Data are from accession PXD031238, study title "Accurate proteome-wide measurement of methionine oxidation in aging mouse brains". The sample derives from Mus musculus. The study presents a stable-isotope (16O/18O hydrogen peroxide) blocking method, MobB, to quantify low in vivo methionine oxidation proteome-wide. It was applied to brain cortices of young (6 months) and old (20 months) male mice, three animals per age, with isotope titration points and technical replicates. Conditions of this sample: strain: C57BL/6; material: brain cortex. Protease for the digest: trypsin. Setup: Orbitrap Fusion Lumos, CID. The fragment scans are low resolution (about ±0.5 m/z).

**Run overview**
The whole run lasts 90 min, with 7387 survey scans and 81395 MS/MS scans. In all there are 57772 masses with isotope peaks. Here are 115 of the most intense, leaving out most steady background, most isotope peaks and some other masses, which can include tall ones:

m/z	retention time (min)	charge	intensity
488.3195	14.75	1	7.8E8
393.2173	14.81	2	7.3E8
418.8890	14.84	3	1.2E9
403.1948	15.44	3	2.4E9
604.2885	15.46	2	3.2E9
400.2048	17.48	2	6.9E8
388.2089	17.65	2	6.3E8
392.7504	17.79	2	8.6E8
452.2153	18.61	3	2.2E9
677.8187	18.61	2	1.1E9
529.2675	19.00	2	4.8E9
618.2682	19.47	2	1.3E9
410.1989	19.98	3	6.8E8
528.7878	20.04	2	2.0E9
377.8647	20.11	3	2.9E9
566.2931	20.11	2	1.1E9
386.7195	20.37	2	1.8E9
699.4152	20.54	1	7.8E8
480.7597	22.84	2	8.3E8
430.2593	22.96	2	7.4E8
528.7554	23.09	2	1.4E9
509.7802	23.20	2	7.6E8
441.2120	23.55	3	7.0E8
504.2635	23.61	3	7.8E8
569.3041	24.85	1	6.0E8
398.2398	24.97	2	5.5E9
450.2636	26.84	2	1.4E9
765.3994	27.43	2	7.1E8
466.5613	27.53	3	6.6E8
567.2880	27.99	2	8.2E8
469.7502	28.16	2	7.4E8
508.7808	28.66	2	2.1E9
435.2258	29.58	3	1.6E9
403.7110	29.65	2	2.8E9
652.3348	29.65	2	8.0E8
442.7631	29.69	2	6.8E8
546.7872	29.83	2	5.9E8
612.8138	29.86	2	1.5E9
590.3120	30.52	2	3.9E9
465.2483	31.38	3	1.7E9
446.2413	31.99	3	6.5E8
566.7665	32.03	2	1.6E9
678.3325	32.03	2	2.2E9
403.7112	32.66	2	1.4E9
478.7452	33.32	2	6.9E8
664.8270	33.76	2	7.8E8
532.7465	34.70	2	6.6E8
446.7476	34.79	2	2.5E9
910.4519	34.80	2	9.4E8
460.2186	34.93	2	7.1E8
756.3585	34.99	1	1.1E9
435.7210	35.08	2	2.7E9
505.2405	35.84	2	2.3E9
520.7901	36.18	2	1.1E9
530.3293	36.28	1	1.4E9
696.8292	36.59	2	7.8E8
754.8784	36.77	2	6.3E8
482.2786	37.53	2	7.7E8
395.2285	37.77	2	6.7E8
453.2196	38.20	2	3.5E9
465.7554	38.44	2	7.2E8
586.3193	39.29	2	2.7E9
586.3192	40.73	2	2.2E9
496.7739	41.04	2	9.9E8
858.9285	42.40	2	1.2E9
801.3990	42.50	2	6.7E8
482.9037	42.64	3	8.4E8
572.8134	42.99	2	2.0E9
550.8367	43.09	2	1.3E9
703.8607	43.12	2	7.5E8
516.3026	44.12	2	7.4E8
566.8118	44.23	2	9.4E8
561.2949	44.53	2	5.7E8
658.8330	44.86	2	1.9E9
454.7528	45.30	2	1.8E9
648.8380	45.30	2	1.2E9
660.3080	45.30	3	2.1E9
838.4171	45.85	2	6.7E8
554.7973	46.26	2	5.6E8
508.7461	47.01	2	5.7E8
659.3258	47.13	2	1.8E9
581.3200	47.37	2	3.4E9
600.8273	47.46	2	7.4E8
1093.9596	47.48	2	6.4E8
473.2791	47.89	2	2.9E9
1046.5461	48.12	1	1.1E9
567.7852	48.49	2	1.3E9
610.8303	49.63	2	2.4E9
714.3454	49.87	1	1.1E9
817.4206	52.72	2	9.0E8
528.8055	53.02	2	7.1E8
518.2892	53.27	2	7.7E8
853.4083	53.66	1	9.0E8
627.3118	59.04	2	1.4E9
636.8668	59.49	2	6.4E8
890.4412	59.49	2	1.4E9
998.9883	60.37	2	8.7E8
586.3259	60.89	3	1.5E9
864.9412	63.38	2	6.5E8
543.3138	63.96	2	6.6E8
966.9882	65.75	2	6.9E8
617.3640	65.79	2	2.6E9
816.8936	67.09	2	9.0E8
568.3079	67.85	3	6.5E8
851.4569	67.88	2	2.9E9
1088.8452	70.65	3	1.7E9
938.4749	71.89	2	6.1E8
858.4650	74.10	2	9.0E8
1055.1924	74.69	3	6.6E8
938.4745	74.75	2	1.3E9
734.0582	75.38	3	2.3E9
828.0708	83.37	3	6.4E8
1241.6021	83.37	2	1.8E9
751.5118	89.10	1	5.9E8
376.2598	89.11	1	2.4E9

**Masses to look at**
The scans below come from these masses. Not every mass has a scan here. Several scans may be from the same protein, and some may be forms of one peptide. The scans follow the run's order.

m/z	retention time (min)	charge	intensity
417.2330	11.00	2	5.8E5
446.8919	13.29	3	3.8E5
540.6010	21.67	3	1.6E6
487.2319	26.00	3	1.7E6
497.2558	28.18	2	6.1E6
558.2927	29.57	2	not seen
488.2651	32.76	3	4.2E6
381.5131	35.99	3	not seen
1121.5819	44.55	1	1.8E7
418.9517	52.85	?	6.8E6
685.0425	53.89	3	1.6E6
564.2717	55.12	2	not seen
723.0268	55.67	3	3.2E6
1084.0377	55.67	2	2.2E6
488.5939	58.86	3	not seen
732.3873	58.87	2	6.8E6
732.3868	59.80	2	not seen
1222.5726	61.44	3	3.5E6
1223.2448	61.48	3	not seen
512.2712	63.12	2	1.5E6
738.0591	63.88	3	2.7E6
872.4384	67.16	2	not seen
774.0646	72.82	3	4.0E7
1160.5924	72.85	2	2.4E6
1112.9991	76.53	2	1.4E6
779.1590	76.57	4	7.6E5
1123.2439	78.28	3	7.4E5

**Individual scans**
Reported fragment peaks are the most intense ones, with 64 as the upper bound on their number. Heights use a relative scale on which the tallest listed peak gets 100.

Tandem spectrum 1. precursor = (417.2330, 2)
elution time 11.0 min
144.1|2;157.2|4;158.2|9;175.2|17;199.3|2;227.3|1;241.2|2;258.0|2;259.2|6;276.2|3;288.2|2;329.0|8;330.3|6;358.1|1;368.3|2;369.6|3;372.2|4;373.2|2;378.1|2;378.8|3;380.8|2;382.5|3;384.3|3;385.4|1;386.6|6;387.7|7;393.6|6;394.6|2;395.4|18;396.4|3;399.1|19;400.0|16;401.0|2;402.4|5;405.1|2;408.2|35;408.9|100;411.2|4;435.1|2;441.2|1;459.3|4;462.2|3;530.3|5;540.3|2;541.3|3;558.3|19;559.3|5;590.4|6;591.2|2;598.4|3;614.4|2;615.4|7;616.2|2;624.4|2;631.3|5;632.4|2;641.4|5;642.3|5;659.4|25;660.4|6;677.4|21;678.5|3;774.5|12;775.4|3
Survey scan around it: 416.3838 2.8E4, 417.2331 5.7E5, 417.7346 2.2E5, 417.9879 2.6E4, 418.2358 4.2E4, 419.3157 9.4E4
Peptide: RSQSVTR
Est. probability: 0.99
Next best: none close
Source protein: Cdc42 effector protein 4 (Cdc42ep4, Q9JM96)
Assignments: 175.2 = y1+ | 276.2 = y2+ | 462.2 = y4+ | 590.4 = y5+ | 677.4 = y6+ | 372.2 = b3+ | 459.3 = b4+ | 558.3 = b5+ | 659.4 = b6+ | 157.2 = y1-H2O+ | 158.2 = y1-NH3+ | 259.2 = y2-NH3+ | 541.3 = b5-NH3+ | 641.4 = b6-H2O+ | 530.3 = a5+ | 408.2 = precursor-H2O++ | 559.3 = b5+ iso1 | 591.2 = y5+ iso1 | 678.5 = y6+ iso1

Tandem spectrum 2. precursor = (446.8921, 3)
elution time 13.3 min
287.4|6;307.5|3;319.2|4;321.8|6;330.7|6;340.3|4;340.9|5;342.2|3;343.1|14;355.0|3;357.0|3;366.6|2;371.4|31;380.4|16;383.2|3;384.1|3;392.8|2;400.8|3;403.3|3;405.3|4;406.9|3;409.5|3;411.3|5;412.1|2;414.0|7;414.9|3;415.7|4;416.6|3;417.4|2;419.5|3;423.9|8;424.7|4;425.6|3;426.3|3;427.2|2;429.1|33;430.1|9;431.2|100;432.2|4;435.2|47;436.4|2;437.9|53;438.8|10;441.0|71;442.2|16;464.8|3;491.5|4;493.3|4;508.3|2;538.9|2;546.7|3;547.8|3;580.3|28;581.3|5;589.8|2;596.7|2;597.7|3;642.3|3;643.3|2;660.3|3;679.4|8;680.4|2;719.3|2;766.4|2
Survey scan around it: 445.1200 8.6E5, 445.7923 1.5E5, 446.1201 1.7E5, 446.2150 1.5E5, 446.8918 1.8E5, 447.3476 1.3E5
Peptide: RSQNSSVSSTTGK
Est. probability: 0.98
Next best: none close
Source protein: Stonin-2 (Ston2, Q8BZ60)
Assignments: 493.3 = y5+ | 580.3 = y6+ | 679.4 = y7+ | 766.4 = y8+ | 660.3 = b6+ | 380.4 = b7++ | 423.9 = b8++ | 371.4 = b7-H2O++ | 441.0 = precursor-H2O+++ | 581.3 = y6+ iso1 | 680.4 = y7+ iso1

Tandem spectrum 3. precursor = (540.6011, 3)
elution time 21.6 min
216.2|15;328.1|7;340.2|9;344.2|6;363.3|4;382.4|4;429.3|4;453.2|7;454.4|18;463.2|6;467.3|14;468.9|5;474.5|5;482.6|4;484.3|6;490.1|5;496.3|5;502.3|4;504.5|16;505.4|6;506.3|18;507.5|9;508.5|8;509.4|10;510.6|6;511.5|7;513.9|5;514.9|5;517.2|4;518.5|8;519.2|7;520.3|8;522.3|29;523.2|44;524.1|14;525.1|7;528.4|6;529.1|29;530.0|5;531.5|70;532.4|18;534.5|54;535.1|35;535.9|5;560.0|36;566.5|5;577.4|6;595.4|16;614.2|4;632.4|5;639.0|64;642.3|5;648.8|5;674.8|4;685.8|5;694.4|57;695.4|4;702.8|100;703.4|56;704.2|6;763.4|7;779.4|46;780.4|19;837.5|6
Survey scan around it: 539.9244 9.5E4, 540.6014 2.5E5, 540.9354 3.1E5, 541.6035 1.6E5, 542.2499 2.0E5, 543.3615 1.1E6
Peptide: SQQSAGQGLGEAPRPH
Est. probability: 0.99
Next best: none close
Source protein: Breakpoint cluster region protein (Bcr, Q6PAJ1)
Assignments: 506.3 = y4+ | 577.4 = y5+ | 763.4 = y7+ | 467.3 = y9++ | 531.5 = y10++ | 560.0 = y11++ | 595.4 = y12++ | 639.0 = y13++ | 702.8 = y14++ | 344.2 = b3+ | 502.3 = b5+ | 216.2 = b2+ or b4++ | 522.3 = b11++ or y10-H2O++ | 534.5 = precursor-H2O+++

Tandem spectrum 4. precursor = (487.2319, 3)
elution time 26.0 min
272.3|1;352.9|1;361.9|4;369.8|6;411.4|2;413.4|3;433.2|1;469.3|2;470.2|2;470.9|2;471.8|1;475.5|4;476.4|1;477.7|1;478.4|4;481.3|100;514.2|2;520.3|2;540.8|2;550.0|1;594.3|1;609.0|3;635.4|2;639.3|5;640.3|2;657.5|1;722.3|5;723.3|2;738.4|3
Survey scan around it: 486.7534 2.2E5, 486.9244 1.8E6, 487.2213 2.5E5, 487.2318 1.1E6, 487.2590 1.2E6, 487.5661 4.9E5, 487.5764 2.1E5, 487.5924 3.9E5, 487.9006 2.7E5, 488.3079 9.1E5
Peptide: RFDGYVSDSATNK
Est. probability: 0.99
Next best: none close
Source protein: Long-chain fatty acid transport protein 1 (Slc27a1, Q60714)
Assignments: 635.4 = y6+ | 722.3 = y7+ | 361.9 = y7++ | 639.3 = b5+ | 738.4 = b6+ | 369.8 = b6++ | 413.4 = b7++ | 470.9 = b8++ | 481.3 = precursor-H2O+++ | 640.3 = b5+ iso1 | 723.3 = y7+ iso1

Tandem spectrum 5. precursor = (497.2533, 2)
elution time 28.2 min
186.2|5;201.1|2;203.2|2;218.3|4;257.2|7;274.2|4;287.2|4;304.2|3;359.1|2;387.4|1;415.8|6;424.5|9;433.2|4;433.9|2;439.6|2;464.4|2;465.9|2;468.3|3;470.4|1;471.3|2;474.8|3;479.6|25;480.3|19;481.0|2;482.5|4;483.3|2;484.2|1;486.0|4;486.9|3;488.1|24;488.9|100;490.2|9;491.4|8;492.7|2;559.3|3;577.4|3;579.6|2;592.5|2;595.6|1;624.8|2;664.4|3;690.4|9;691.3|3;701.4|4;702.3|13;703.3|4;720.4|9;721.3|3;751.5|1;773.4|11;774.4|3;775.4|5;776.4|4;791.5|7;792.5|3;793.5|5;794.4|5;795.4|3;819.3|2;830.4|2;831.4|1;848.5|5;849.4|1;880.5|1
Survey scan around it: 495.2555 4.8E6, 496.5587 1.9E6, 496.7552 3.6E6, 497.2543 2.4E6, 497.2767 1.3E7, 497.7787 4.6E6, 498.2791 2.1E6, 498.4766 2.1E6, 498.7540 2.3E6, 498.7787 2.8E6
Peptide: LSESSPAFR
Est. probability: 0.99
Next best: none close
Source protein: tRNA (guanine(26)-N(2))-dimethyltransferase (Trmt1, Q3TX08)
Assignments: 490.2 = y4+ | 577.4 = y5+ | 664.4 = y6+ | 793.5 = y7+ | 304.2 = y2-H2O+ | 559.3 = y5-H2O+ | 775.4 = y7-H2O+ | 488.1 = precursor-H2O++

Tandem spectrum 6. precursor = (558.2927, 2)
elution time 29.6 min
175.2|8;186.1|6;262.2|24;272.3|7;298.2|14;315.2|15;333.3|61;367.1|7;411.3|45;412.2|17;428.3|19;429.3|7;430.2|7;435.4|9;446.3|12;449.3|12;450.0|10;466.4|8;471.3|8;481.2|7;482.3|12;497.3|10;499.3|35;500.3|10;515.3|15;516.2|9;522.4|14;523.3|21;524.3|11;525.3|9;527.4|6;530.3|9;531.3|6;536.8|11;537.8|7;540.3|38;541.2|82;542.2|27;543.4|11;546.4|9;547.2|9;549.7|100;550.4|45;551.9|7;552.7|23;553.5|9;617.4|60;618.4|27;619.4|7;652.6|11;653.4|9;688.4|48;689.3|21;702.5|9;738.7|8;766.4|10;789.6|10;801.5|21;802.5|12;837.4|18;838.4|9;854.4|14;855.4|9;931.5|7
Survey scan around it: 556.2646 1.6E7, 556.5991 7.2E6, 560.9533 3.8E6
Peptide: ANELAGNLASR
Est. probability: 0.99
Next best: none close
Source protein: Protein unc-79 homolog (Unc79, Q0KK59)
Assignments: 175.2 = y1+ | 262.2 = y2+ | 333.3 = y3+ | 446.3 = y4+ | 617.4 = y6+ | 688.4 = y7+ | 801.5 = y8+ | 186.1 = b2+ | 315.2 = b3+ | 428.3 = b4+ | 499.3 = b5+ | 854.4 = b9+ | 298.2 = b3-NH3+ | 411.3 = b4-NH3+ | 481.2 = b5-H2O+ | 482.3 = b5-NH3+ | 653.4 = b7-NH3+ | 766.4 = b8-NH3+ | 837.4 = b9-NH3+ | 471.3 = a5+ | 549.7 = precursor-H2O++ | 412.2 = b4-NH3+ iso1 | 500.3 = b5+ iso1 | 618.4 = y6+ iso1 | 689.3 = y7+ iso1 | 802.5 = y8+ iso1 | 838.4 = b9-NH3+ iso1 | 855.4 = b9+ iso1

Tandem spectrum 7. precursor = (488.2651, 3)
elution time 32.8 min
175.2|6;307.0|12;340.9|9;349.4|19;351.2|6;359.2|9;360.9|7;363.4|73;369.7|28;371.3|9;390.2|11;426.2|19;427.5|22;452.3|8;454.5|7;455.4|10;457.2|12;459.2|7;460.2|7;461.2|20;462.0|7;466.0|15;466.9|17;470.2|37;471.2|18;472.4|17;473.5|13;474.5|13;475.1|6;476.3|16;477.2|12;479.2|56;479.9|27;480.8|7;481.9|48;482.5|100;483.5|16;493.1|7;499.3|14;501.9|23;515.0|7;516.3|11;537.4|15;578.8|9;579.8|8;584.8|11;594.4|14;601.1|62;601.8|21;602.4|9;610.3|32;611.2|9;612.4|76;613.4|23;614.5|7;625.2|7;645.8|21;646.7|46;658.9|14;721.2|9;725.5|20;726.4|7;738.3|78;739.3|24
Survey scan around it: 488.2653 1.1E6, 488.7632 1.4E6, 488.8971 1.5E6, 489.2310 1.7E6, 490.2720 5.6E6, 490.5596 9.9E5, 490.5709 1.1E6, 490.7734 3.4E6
Peptide: KEIQLLQM[+15.9949]ANEK at M+2
Est. probability: 0.80
Next best: none close
Source protein: TBC1 domain family member 24 (Tbc1d24, Q3UUG6), if the peptide is right
Assignments: 390.2 = y3+ | 461.2 = y4+ | 602.4 = y10++ | 371.3 = b3+ | 499.3 = b4+ | 612.4 = b5+ | 307.0 = b5++ | 725.5 = b6+ | 363.4 = b6++ | 427.5 = b7++ | 594.4 = b5-H2O+ | 462.0 = y4+ iso1 | 613.4 = b5+ iso1 | 726.4 = b6+ iso1

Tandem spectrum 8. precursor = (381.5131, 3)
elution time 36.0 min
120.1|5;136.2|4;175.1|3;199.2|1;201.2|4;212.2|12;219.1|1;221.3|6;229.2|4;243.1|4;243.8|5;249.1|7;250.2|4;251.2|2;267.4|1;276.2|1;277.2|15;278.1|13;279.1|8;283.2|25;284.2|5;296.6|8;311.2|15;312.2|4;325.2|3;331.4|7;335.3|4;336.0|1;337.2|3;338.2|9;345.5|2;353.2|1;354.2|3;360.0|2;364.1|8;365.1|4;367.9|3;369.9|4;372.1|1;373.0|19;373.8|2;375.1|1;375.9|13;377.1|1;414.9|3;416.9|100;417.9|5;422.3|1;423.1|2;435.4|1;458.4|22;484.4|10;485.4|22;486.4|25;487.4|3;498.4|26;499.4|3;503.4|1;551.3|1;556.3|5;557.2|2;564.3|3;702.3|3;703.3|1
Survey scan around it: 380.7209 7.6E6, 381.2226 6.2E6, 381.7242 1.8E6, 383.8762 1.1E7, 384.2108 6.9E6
Peptide: FYYLDEHR
Est. probability: 0.99
Next best: none close
Source protein: 1-phosphatidylinositol 4,5-bisphosphate phosphodiesterase eta-2 (Plch2, A2AP18)
Assignments: 175.1 = y1+ | 556.3 = y4+ | 335.3 = y5++ | 416.9 = y6++ | 498.4 = y7++ | 311.2 = b2+ | 702.3 = b5+ | 283.2 = a2+ | 375.9 = precursor-H2O+++ | 136.2 = imm(Y) | 557.2 = y4+ iso1 | 703.3 = b5+ iso1

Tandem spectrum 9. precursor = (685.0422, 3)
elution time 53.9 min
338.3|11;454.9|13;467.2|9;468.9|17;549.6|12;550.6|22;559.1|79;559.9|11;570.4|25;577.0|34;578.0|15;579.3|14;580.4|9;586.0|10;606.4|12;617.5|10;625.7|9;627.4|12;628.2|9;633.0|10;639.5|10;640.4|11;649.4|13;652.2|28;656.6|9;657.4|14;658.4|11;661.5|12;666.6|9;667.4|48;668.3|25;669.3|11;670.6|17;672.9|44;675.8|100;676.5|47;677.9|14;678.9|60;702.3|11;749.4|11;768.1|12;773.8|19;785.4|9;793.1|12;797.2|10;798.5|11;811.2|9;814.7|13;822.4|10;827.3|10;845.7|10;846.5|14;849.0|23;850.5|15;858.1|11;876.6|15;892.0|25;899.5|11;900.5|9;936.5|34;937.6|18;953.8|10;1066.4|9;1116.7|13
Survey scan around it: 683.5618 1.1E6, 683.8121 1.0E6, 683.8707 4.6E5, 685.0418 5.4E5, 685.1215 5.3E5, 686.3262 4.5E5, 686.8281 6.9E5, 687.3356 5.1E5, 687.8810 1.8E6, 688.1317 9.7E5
Peptide: unassigned

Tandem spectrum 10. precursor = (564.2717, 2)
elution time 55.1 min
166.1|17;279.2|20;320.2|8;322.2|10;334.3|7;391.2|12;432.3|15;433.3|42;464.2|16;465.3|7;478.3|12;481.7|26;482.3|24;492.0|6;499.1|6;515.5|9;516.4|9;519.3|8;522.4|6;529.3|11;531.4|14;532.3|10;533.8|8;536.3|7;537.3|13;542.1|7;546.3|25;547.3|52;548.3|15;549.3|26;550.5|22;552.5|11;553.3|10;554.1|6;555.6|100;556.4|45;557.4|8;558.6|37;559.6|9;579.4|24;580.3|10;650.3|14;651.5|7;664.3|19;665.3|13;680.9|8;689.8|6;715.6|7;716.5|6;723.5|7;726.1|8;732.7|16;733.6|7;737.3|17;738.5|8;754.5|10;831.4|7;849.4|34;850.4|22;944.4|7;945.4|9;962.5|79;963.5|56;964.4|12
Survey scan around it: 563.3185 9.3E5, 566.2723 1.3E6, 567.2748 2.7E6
Peptide: FATASADGQIF
Est. probability: 0.99
Next best: none close
Source protein: WD repeat-containing protein 1 (Wdr1, O88342)
Assignments: 166.1 = y1+ | 279.2 = y2+ | 464.2 = y4+ | 579.4 = y5+ | 650.3 = y6+ | 737.3 = y7+ | 320.2 = b3+ | 391.2 = b4+ | 478.3 = b5+ | 549.3 = b6+ | 664.3 = b7+ | 849.4 = b9+ | 962.5 = b10+ | 831.4 = b9-H2O+ | 944.4 = b10-H2O+ | 945.4 = b10-NH3+ | 555.6 = precursor-H2O++ | 465.3 = y4+ iso1 | 580.3 = y5+ iso1 | 651.5 = y6+ iso1 | 850.4 = b9+ iso1 | 963.5 = b10+ iso1

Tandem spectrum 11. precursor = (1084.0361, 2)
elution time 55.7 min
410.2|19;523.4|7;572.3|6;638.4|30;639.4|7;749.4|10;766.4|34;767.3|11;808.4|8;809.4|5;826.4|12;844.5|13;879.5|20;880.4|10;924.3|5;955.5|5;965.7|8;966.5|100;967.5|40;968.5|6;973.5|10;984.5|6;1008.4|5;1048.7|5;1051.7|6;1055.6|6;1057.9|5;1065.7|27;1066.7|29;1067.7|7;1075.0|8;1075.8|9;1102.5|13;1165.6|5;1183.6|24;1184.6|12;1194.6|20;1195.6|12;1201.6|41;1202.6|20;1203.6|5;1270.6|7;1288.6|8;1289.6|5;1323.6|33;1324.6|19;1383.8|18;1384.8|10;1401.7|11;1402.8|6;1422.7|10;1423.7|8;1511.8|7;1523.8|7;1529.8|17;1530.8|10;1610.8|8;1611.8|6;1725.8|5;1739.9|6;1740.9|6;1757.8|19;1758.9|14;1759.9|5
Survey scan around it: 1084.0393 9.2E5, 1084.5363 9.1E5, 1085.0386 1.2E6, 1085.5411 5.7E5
Peptide: VTQLDSTVEEVSLQDINM[+15.9949]K at M+2
Est. probability: 0.90
Next best: none close
Source protein: Actin-binding protein WASF3 (Wasf3, Q8VHI6)
Assignments: 844.5 = b8+ | 973.5 = b9+ | 1102.5 = b10+ | 1201.6 = b11+ | 1288.6 = b12+ | 1401.7 = b13+ | 1529.8 = b14+ | 1757.8 = b16+ | 523.4 = y9-H2O++ | 826.4 = b8-H2O+ | 955.5 = b9-H2O+ | 1183.6 = b11-H2O+ | 1270.6 = b12-H2O+ | 1383.8 = b13-H2O+ | 1511.8 = b14-H2O+ | 1739.9 = b16-H2O+ | 1202.6 = b11+ iso1 | 1289.6 = b12+ iso1 | 1384.8 = b13-H2O+ iso1 | 1530.8 = b14+ iso1 | 1758.9 = b16+ iso1

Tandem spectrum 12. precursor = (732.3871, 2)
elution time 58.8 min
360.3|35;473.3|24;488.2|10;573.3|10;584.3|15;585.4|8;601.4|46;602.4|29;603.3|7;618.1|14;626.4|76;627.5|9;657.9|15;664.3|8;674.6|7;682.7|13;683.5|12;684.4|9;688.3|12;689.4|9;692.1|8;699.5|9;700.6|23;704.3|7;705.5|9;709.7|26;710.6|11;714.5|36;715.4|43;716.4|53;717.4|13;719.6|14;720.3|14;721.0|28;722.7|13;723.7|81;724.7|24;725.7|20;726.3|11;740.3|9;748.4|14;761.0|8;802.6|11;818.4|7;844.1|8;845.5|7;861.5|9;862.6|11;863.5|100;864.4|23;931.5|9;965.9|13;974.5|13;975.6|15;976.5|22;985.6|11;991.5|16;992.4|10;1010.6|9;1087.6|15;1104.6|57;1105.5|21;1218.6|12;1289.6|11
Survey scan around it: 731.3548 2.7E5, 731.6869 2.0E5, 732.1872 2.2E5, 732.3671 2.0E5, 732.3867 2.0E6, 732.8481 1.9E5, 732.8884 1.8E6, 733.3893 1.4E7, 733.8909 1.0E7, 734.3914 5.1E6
Peptide: VLM[+15.9949]QLFNEINAR
Est. probability: 0.99
Next best: none close
Source protein: Plasma membrane calcium-transporting ATPase 1 (Atp2b1, G5E829) (or a close relative)
Assignments: 360.3 = y3+ | 473.3 = y4+ | 602.4 = y5+ | 716.4 = y6+ | 863.5 = y7+ | 976.5 = y8+ | 1104.6 = y9+ | 626.4 = y10++ | 488.2 = b4+ | 601.4 = b5+ | 748.4 = b6+ | 991.5 = b8+ | 1218.6 = b10+ | 1289.6 = b11+ | 974.5 = b8-NH3+ | 573.3 = a5+ | 584.3 = b5-NH3+ or y5-H2O+ | 1087.6 = b9-NH3+ or y9-NH3+ | 723.7 = precursor-H2O++ | 603.3 = y5+ iso1 | 717.4 = y6+ iso1 | 864.4 = y7+ iso1 | 992.4 = b8+ iso1 | 1105.5 = y9+ iso1

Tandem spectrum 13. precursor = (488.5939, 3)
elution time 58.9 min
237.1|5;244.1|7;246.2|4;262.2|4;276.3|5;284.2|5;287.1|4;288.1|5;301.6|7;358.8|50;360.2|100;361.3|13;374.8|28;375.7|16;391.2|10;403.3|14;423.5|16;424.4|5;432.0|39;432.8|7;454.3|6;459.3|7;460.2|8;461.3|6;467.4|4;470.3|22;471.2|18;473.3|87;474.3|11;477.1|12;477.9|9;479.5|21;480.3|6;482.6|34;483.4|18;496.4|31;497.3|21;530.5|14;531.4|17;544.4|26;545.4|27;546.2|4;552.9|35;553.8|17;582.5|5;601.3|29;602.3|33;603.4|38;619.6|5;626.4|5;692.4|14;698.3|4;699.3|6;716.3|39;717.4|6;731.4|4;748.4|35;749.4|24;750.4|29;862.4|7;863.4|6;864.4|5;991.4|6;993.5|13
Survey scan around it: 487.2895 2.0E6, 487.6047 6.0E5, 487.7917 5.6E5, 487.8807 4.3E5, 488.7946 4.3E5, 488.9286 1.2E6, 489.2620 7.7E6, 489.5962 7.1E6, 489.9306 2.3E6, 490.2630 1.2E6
Same neutral mass as scan 12, at another charge and at about the same time. Shared peaks include scan 12's b5+, b6+, b8+, y4+, y5+, y6+ and y10++.
Peptide: VLM[+15.9949]QLFNEINAR
Est. probability: 0.99
Next best: none close
Source protein: Plasma membrane calcium-transporting ATPase 1 (Atp2b1, G5E829) (or a close relative)
Assignments: 246.2 = y2+ | 473.3 = y4+ | 237.1 = y4++ | 602.3 = y5+ | 716.3 = y6+ | 358.8 = y6++ | 626.4 = y10++ | 601.3 = b5+ | 748.4 = b6+ | 374.8 = b6++ | 862.4 = b7+ | 991.4 = b8+ | 496.4 = b8++ | 470.3 = b4-H2O+ | 731.4 = b6-NH3+ | 460.2 = a4+ | 360.2 = y3+ or b3+ | 432.0 = b7++ or y7++ | 552.9 = y9++ or b9++ | 482.6 = precursor-H2O+++ | 474.3 = y4+ iso1 | 717.4 = y6+ iso1

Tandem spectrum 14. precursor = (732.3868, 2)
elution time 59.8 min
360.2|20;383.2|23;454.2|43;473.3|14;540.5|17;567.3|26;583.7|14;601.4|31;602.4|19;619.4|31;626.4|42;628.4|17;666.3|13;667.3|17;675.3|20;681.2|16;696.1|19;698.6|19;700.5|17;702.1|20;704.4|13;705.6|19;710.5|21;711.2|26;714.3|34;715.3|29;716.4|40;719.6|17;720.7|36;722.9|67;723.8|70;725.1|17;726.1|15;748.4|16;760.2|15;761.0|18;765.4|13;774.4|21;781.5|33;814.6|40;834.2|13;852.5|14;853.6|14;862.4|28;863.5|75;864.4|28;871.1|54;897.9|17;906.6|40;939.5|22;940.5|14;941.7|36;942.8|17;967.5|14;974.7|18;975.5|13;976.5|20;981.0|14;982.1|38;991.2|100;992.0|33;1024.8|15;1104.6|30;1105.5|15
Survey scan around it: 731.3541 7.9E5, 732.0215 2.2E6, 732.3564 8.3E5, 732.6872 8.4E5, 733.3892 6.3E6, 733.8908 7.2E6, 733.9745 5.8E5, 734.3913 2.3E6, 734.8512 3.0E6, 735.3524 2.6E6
The same precursor as scan 12. Shared peaks include scan 12's b5+, b6+, y4+, y6+, y7+, y8+ and y10++.
Peptide: VLM[+15.9949]QLFNEINAR
Est. probability: 0.99
Next best: none close
Source protein: Plasma membrane calcium-transporting ATPase 1 (Atp2b1, G5E829) (or a close relative)
Assignments: 473.3 = y4+ | 716.4 = y6+ | 863.5 = y7+ | 976.5 = y8+ | 626.4 = y10++ | 601.4 = b5+ | 748.4 = b6+ | 862.4 = b7+ | 360.2 = y3+ or b3+ | 1104.6 = y9+ or b9+ | 864.4 = y7+ iso1

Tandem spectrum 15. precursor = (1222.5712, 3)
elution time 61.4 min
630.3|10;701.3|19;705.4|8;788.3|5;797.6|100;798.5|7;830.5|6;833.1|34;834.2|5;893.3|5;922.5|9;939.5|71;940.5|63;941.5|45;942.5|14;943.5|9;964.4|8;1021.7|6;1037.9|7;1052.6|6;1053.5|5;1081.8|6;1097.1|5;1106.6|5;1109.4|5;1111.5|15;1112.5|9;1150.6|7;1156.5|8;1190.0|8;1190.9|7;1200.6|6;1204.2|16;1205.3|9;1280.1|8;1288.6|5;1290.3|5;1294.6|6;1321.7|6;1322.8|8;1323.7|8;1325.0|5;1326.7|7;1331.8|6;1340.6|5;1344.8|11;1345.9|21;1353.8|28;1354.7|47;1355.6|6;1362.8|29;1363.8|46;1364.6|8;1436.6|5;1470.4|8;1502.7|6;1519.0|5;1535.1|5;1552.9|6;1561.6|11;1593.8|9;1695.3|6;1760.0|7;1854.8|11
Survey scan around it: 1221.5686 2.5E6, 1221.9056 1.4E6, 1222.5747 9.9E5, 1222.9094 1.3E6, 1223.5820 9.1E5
Peptide: GFPELALGTQDAGSEGAADDVAPSSPNPALEAPTQER
Est. probability: 0.90
Next best: none close
Source protein: 1-phosphatidylinositol 4,5-bisphosphate phosphodiesterase eta-2 (Plch2, A2AP18)
Assignments: 630.3 = y5+ | 701.3 = y6+ | 830.5 = y7+ | 943.5 = y8+ | 1111.5 = y10+ | 705.4 = y13++ | 1593.8 = y15+ | 797.6 = y15++ | 833.1 = y16++ | 1097.1 = y22++ | 1561.6 = y32++ | 1200.6 = b12+ | 1344.8 = b14+ | 1502.7 = a16+

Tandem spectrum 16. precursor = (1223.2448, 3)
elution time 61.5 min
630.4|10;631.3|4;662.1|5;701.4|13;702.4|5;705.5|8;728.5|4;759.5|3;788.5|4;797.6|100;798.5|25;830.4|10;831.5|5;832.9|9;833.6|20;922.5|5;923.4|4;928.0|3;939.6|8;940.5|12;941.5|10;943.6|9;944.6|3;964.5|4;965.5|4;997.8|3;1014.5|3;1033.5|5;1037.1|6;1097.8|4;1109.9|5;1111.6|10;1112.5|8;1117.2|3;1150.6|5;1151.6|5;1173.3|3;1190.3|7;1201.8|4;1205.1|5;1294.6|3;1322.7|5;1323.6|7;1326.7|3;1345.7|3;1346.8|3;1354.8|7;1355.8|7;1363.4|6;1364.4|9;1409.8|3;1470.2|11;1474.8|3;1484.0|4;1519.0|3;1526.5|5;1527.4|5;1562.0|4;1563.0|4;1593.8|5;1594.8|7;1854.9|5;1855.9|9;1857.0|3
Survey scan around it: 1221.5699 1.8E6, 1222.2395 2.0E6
Peptide: GFPELALGTQDAGSEGAADDVAPSSPNPALEAPTQER at M+2
Est. probability: 0.50
Next best: GFPELALGTQ[+0.9840]DAGSEGAADDVAPSSPNPALEAPTQER at M+1 (prob. 0.30); GFPELALGTQDAGSEGAADDVAPSSPN[+0.9840]PALEAPTQER at M+1 (prob. 0.10)
The 1 Da shift has two readings: isotope or deamidation.
Source protein: 1-phosphatidylinositol 4,5-bisphosphate phosphodiesterase eta-2 (Plch2, A2AP18)
Assignments for the first candidate: 630.4 = y5+ | 701.4 = y6+ | 830.4 = y7+ | 943.6 = y8+ | 1111.6 = y10+ | 1322.7 = y12+ | 705.5 = y13++ | 1593.8 = y15+ | 797.6 = y15++ | 832.9 = y16++ | 1205.1 = y24++ | 728.5 = b7+ | 1037.1 = b22++ | 1519.0 = b32++ | 631.3 = y5+ iso1 | 702.4 = y6+ iso1 | 831.5 = y7+ iso1 | 944.6 = y8+ iso1 | 1594.8 = y15+ iso1

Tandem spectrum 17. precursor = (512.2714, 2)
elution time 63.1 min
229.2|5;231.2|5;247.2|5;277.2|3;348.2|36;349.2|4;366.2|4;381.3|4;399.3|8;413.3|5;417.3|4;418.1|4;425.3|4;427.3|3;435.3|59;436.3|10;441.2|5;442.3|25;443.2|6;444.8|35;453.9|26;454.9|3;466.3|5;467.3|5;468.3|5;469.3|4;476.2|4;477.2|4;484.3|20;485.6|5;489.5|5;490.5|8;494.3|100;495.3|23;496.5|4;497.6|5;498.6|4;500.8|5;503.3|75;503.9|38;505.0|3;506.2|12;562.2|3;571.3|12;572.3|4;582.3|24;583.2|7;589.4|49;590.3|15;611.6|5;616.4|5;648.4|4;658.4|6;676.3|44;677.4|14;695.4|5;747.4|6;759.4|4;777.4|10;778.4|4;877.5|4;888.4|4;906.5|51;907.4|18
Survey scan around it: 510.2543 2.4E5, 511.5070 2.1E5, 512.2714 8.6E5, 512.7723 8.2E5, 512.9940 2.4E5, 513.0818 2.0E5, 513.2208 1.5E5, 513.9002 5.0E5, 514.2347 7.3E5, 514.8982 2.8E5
Peptide: QSILFSTEV
Est. probability: 0.99
Next best: none close
Source protein: Breakpoint cluster region protein (Bcr, Q6PAJ1)
Assignments: 247.2 = y2+ | 348.2 = y3+ | 435.3 = y4+ | 582.3 = y5+ | 695.4 = y6+ | 442.3 = b4+ | 589.4 = b5+ | 676.3 = b6+ | 777.4 = b7+ | 906.5 = b8+ | 229.2 = y2-H2O+ | 417.3 = y4-H2O+ | 877.5 = y8-H2O+ | 425.3 = b4-NH3+ | 571.3 = b5-H2O+ | 658.4 = b6-H2O+ | 759.4 = b7-H2O+ | 888.4 = b8-H2O+ | 648.4 = a6+ | 503.3 = precursor-H2O++ | 436.3 = y4+ iso1 | 443.2 = b4+ iso1 | 583.2 = y5+ iso1 | 590.3 = b5+ iso1 | 778.4 = b7+ iso1 | 907.4 = b8+ iso1

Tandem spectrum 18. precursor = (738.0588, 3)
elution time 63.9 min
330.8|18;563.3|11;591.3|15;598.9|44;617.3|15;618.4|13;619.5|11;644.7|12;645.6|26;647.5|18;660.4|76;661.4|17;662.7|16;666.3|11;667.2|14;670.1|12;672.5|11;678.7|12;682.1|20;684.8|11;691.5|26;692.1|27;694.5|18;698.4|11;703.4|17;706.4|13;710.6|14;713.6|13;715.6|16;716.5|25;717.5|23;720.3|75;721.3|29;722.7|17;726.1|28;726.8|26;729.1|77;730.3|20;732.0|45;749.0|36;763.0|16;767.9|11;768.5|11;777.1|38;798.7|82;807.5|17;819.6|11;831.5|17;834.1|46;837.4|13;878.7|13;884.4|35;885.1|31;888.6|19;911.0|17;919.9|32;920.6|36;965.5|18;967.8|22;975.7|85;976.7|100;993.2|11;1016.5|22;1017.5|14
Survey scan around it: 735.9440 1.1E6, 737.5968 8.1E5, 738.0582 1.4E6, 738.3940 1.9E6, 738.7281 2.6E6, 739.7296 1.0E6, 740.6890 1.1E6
Peptide: LFIATAVDGKPEYFPTISSR
Est. probability: 0.99
Next best: none close
Source protein: Plexin-A4 (Plxna4, Q80UG2)
Assignments: 563.3 = y5+ | 660.4 = y6+ | 807.5 = y7+ | 598.9 = y10++ | 691.5 = y12++ | 749.0 = y13++ | 798.7 = y14++ | 834.1 = y15++ | 884.4 = y16++ | 919.9 = y17++ | 976.7 = y18++ | 617.3 = b6+ | 716.5 = b7+ | 831.5 = b8+ | 888.6 = b9+ | 1016.5 = b10+ | 703.4 = b13++ | 777.1 = b14++ | 698.4 = b7-H2O+ | 732.0 = precursor-H2O+++ | 661.4 = y6+ iso1 | 1017.5 = b10+ iso1

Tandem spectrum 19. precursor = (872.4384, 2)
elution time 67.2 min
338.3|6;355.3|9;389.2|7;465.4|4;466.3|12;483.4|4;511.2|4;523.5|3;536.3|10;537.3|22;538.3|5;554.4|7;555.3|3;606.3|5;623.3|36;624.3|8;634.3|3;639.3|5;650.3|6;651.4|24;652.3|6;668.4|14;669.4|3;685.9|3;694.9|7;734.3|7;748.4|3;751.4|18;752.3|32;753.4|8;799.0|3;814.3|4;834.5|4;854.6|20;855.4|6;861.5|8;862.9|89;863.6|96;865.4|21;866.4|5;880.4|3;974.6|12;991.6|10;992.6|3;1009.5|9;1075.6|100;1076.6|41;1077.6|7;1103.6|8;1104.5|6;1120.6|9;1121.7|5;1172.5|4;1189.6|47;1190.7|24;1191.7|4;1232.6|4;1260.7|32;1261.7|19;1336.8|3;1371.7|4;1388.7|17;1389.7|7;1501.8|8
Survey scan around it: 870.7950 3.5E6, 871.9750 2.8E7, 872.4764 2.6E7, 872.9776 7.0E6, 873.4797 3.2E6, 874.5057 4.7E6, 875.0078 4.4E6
Peptide: M[+15.9949]AWTLIEQLQGGSYK at M+3
Est. probability: 0.40
Next best: none close
Source protein: Gamma-aminobutyric acid type B receptor subunit 1 (Gabbr1, Q9WV18), if the peptide is right
Assignments: 511.2 = y5+ | 639.3 = y6+ | 752.3 = y7+ | 880.4 = y8+ | 1009.5 = y9+ | 1336.8 = y12+ | 861.5 = b7+ | 734.3 = y7-H2O+ | 991.6 = y9-H2O+ | 753.4 = y7+ iso1 | 992.6 = y9-H2O+ iso1

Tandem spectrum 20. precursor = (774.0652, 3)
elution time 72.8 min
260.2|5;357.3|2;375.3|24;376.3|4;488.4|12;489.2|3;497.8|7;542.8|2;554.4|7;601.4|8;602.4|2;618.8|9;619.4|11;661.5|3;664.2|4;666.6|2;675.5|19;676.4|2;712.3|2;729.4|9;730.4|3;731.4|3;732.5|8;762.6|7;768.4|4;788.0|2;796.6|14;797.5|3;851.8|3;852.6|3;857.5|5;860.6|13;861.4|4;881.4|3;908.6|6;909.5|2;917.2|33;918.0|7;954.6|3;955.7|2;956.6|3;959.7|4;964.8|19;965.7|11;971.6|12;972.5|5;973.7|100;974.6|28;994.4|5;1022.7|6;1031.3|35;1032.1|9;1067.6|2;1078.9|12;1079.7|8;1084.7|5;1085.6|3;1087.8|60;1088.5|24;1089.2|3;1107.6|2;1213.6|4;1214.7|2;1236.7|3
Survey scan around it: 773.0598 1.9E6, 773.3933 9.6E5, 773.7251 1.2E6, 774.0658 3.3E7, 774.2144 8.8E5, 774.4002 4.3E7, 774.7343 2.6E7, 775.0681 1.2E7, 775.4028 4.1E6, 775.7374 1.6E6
Peptide: N[+0.9840]GGHEADAQILELNQQLLDLK
Est. probability: 0.95
Next best: NGGHEADAQ[+0.9840]ILELNQQLLDLK (prob. 0.05)
The doubt is over which residue is modified.
Source protein: Microtubule-associated protein RP/EB family member 3 (Mapre3, Q6PER3)
Assignments for the first candidate: 260.2 = y2+ | 375.3 = y3+ | 488.4 = y4+ | 601.4 = y5+ | 729.4 = y6+ | 857.5 = y7+ | 971.6 = y8+ | 1084.7 = y9+ | 542.8 = y9++ | 1213.6 = y10+ | 881.4 = b9+ | 994.4 = b10+ | 497.8 = b10++ | 1107.6 = b11+ | 554.4 = b11++ | 1236.7 = b12+ | 618.8 = b12++ | 675.5 = b13++ | 732.5 = b14++ | 796.6 = b15++ | 860.6 = b16++ | 917.2 = b17++ | 973.7 = b18++ | 1031.3 = b19++ | 1087.8 = b20++ | 357.3 = y3-H2O+ | 954.6 = y8-NH3+ | 1067.6 = y9-NH3+ | 964.8 = b18-H2O++ or b18-NH3++ | 1078.9 = b20-H2O++ or b20-NH3++ | 376.3 = y3+ iso1 | 602.4 = y5+ iso1 | 730.4 = y6+ iso1 | 955.7 = y8-NH3+ iso1 | 972.5 = y8+ iso1 | 1085.6 = y9+ iso1 | 1214.7 = y10+ iso1

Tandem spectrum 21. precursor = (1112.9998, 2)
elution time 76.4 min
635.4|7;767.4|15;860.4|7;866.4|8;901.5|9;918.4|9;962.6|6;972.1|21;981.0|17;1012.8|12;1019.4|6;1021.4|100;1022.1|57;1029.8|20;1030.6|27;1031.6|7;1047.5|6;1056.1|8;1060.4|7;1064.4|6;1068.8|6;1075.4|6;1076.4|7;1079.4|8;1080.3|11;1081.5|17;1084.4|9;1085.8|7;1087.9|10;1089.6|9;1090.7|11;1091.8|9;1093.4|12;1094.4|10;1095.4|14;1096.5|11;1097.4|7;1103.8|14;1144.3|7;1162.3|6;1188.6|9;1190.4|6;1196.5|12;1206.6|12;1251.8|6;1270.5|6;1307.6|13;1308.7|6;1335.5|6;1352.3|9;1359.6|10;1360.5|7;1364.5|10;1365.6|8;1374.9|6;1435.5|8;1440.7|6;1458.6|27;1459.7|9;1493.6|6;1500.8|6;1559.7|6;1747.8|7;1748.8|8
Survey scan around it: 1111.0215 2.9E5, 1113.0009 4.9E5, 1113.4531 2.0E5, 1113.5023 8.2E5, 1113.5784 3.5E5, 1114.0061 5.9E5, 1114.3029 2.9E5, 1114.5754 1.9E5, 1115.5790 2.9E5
Peptide: LIDNFEGEYDYVTNEGTVF
Est. probability: 0.90
Next best: none close
Source protein: Prolyl endopeptidase (Prep, Q9QUR6)
Assignments: 767.4 = y7+ | 866.4 = y8+ | 1307.6 = y11+ | 1493.6 = y13+ | 918.4 = b8+ | 1081.5 = b9+ | 1196.5 = b10+ | 1359.6 = b11+ | 1458.6 = b12+ | 1559.7 = b13+ | 901.5 = b8-NH3+ | 1064.4 = b9-NH3+ | 1440.7 = b12-H2O+ | 1308.7 = y11+ iso1 | 1360.5 = b11+ iso1 | 1459.7 = b12+ iso1

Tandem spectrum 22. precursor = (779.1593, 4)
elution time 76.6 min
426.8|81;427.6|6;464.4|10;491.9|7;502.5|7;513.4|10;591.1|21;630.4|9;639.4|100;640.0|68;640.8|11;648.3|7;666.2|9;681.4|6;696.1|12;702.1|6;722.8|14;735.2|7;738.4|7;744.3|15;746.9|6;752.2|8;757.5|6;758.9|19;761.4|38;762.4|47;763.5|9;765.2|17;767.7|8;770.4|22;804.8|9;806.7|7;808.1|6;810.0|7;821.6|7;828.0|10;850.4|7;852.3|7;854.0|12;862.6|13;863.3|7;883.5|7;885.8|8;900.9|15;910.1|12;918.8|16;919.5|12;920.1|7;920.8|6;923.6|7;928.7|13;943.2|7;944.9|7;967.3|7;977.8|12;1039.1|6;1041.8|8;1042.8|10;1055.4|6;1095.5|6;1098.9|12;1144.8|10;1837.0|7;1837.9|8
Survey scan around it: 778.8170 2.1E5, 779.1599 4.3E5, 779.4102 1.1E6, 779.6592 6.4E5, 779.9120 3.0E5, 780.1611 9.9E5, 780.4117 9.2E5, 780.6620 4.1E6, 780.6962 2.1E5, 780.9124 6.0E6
Peptide: KDGSASGTTLLEALDC[+47.9847]ILPPTRPTDKPLR
Est. probability: 0.90
Next best: none close
Source protein: Elongation factor 1-alpha 1 (Eef1a1, P10126)
Assignments: 513.4 = y4+ | 491.9 = y8++ | 639.4 = y11++ | 696.1 = y12++ | 828.0 = y14++ | 977.8 = y17++ | 1098.9 = y19++ | 862.6 = b17++ | 1837.0 = b18+ | 1144.8 = b22++ | 910.1 = b18-H2O++ | 591.1 = y10++ or y15+++ | 1837.9 = b18+ iso1

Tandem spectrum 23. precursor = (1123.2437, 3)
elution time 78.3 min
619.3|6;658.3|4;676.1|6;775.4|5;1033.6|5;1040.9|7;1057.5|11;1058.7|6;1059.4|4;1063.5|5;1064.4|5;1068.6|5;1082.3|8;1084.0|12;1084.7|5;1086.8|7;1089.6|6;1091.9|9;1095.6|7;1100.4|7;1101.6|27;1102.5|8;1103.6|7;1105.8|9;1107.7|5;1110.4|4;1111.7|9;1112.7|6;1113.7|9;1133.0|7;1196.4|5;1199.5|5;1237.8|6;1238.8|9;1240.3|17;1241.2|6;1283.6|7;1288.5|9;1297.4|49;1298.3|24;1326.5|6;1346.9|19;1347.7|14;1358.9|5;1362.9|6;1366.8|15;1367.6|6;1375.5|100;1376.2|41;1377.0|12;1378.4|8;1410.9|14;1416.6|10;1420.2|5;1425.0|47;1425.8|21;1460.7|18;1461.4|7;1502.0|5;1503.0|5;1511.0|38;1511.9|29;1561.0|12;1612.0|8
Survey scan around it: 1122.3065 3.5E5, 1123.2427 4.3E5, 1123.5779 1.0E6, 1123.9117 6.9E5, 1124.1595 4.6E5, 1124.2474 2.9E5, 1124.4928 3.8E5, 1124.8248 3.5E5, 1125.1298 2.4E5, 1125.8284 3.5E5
Peptide: M[+15.9949]VVTAVGVNSQTGIIFTLLGAGGEEEEKKDEK at M+2
Est. probability: 0.85
Next best: none close
Source protein: Plasma membrane calcium-transporting ATPase 1 (Atp2b1, G5E829)
Assignments: 1082.3 = y20++ | 1240.3 = y23++ | 1297.4 = y24++ | 1346.9 = y25++ | 1375.5 = y26++ | 1425.0 = y27++ | 1460.7 = y28++ | 1511.0 = y29++

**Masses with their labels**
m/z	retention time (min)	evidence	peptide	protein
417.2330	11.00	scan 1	RSQSVTR	Cdc42ep4
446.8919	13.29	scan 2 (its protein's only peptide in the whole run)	RSQNSSVSSTTGK	Ston2 (rests on one peptide)
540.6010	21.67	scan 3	SQQSAGQGLGEAPRPH	Bcr
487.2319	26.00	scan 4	RFDGYVSDSATNK	Slc27a1
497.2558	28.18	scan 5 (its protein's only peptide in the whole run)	LSESSPAFR	Trmt1 (rests on one peptide)
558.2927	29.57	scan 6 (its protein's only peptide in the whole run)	ANELAGNLASR	Unc79 (rests on one peptide)
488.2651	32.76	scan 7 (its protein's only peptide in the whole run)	KEIQLLQM[+15.9949]ANEK at M+2 (uncertain)	Tbc1d24, if the peptide is right (rests on one peptide)
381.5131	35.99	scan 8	FYYLDEHR	Plch2
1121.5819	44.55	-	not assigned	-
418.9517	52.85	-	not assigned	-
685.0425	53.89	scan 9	not assigned	-
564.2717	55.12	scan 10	FATASADGQIF	Wdr1
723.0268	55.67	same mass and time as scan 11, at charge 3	VTQLDSTVEEVSLQDINM[+15.9949]K at M+2	Wasf3
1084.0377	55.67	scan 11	VTQLDSTVEEVSLQDINM[+15.9949]K at M+2	Wasf3
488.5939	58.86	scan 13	VLM[+15.9949]QLFNEINAR	Atp2b1 (or a close relative)
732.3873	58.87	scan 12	VLM[+15.9949]QLFNEINAR	Atp2b1 (or a close relative)
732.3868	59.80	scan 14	VLM[+15.9949]QLFNEINAR	Atp2b1 (or a close relative)
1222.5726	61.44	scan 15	GFPELALGTQDAGSEGAADDVAPSSPNPALEAPTQER	Plch2
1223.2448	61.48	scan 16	GFPELALGTQDAGSEGAADDVAPSSPNPALEAPTQER at M+2 (uncertain)	Plch2
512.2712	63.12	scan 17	QSILFSTEV	Bcr
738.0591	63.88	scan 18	LFIATAVDGKPEYFPTISSR	Plxna4
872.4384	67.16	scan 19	M[+15.9949]AWTLIEQLQGGSYK at M+3 (only a guess)	Gabbr1, if the peptide is right
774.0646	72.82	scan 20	N[+0.9840]GGHEADAQILELNQQLLDLK (site uncertain)	Mapre3
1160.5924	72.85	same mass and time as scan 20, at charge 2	N[+0.9840]GGHEADAQILELNQQLLDLK (site uncertain)	Mapre3
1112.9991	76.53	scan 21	LIDNFEGEYDYVTNEGTVF	Prep
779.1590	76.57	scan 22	KDGSASGTTLLEALDC[+47.9847]ILPPTRPTDKPLR	Eef1a1
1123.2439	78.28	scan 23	M[+15.9949]VVTAVGVNSQTGIIFTLLGAGGEEEEKKDEK at M+2	Atp2b1

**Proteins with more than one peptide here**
- Scans 3 and 17: 2 peptides of Breakpoint cluster region protein (Bcr, Q6PAJ1). These scans cover residues 216-231 and 1262-1270 of its 1270 residues.
- Scans 8, 15 and 16: 2 peptides of 1-phosphatidylinositol 4,5-bisphosphate phosphodiesterase eta-2 (Plch2, A2AP18). These scans cover residues 142-149 and 1024-1060 of its 1501 residues.
- Scans 12, 13, 14 and 23: 2 peptides of Plasma membrane calcium-transporting ATPase 1 (Atp2b1, G5E829). These scans cover residues 273-304 and 980-991 of its 1220 residues. 1 of the peptides could also come from a close relative.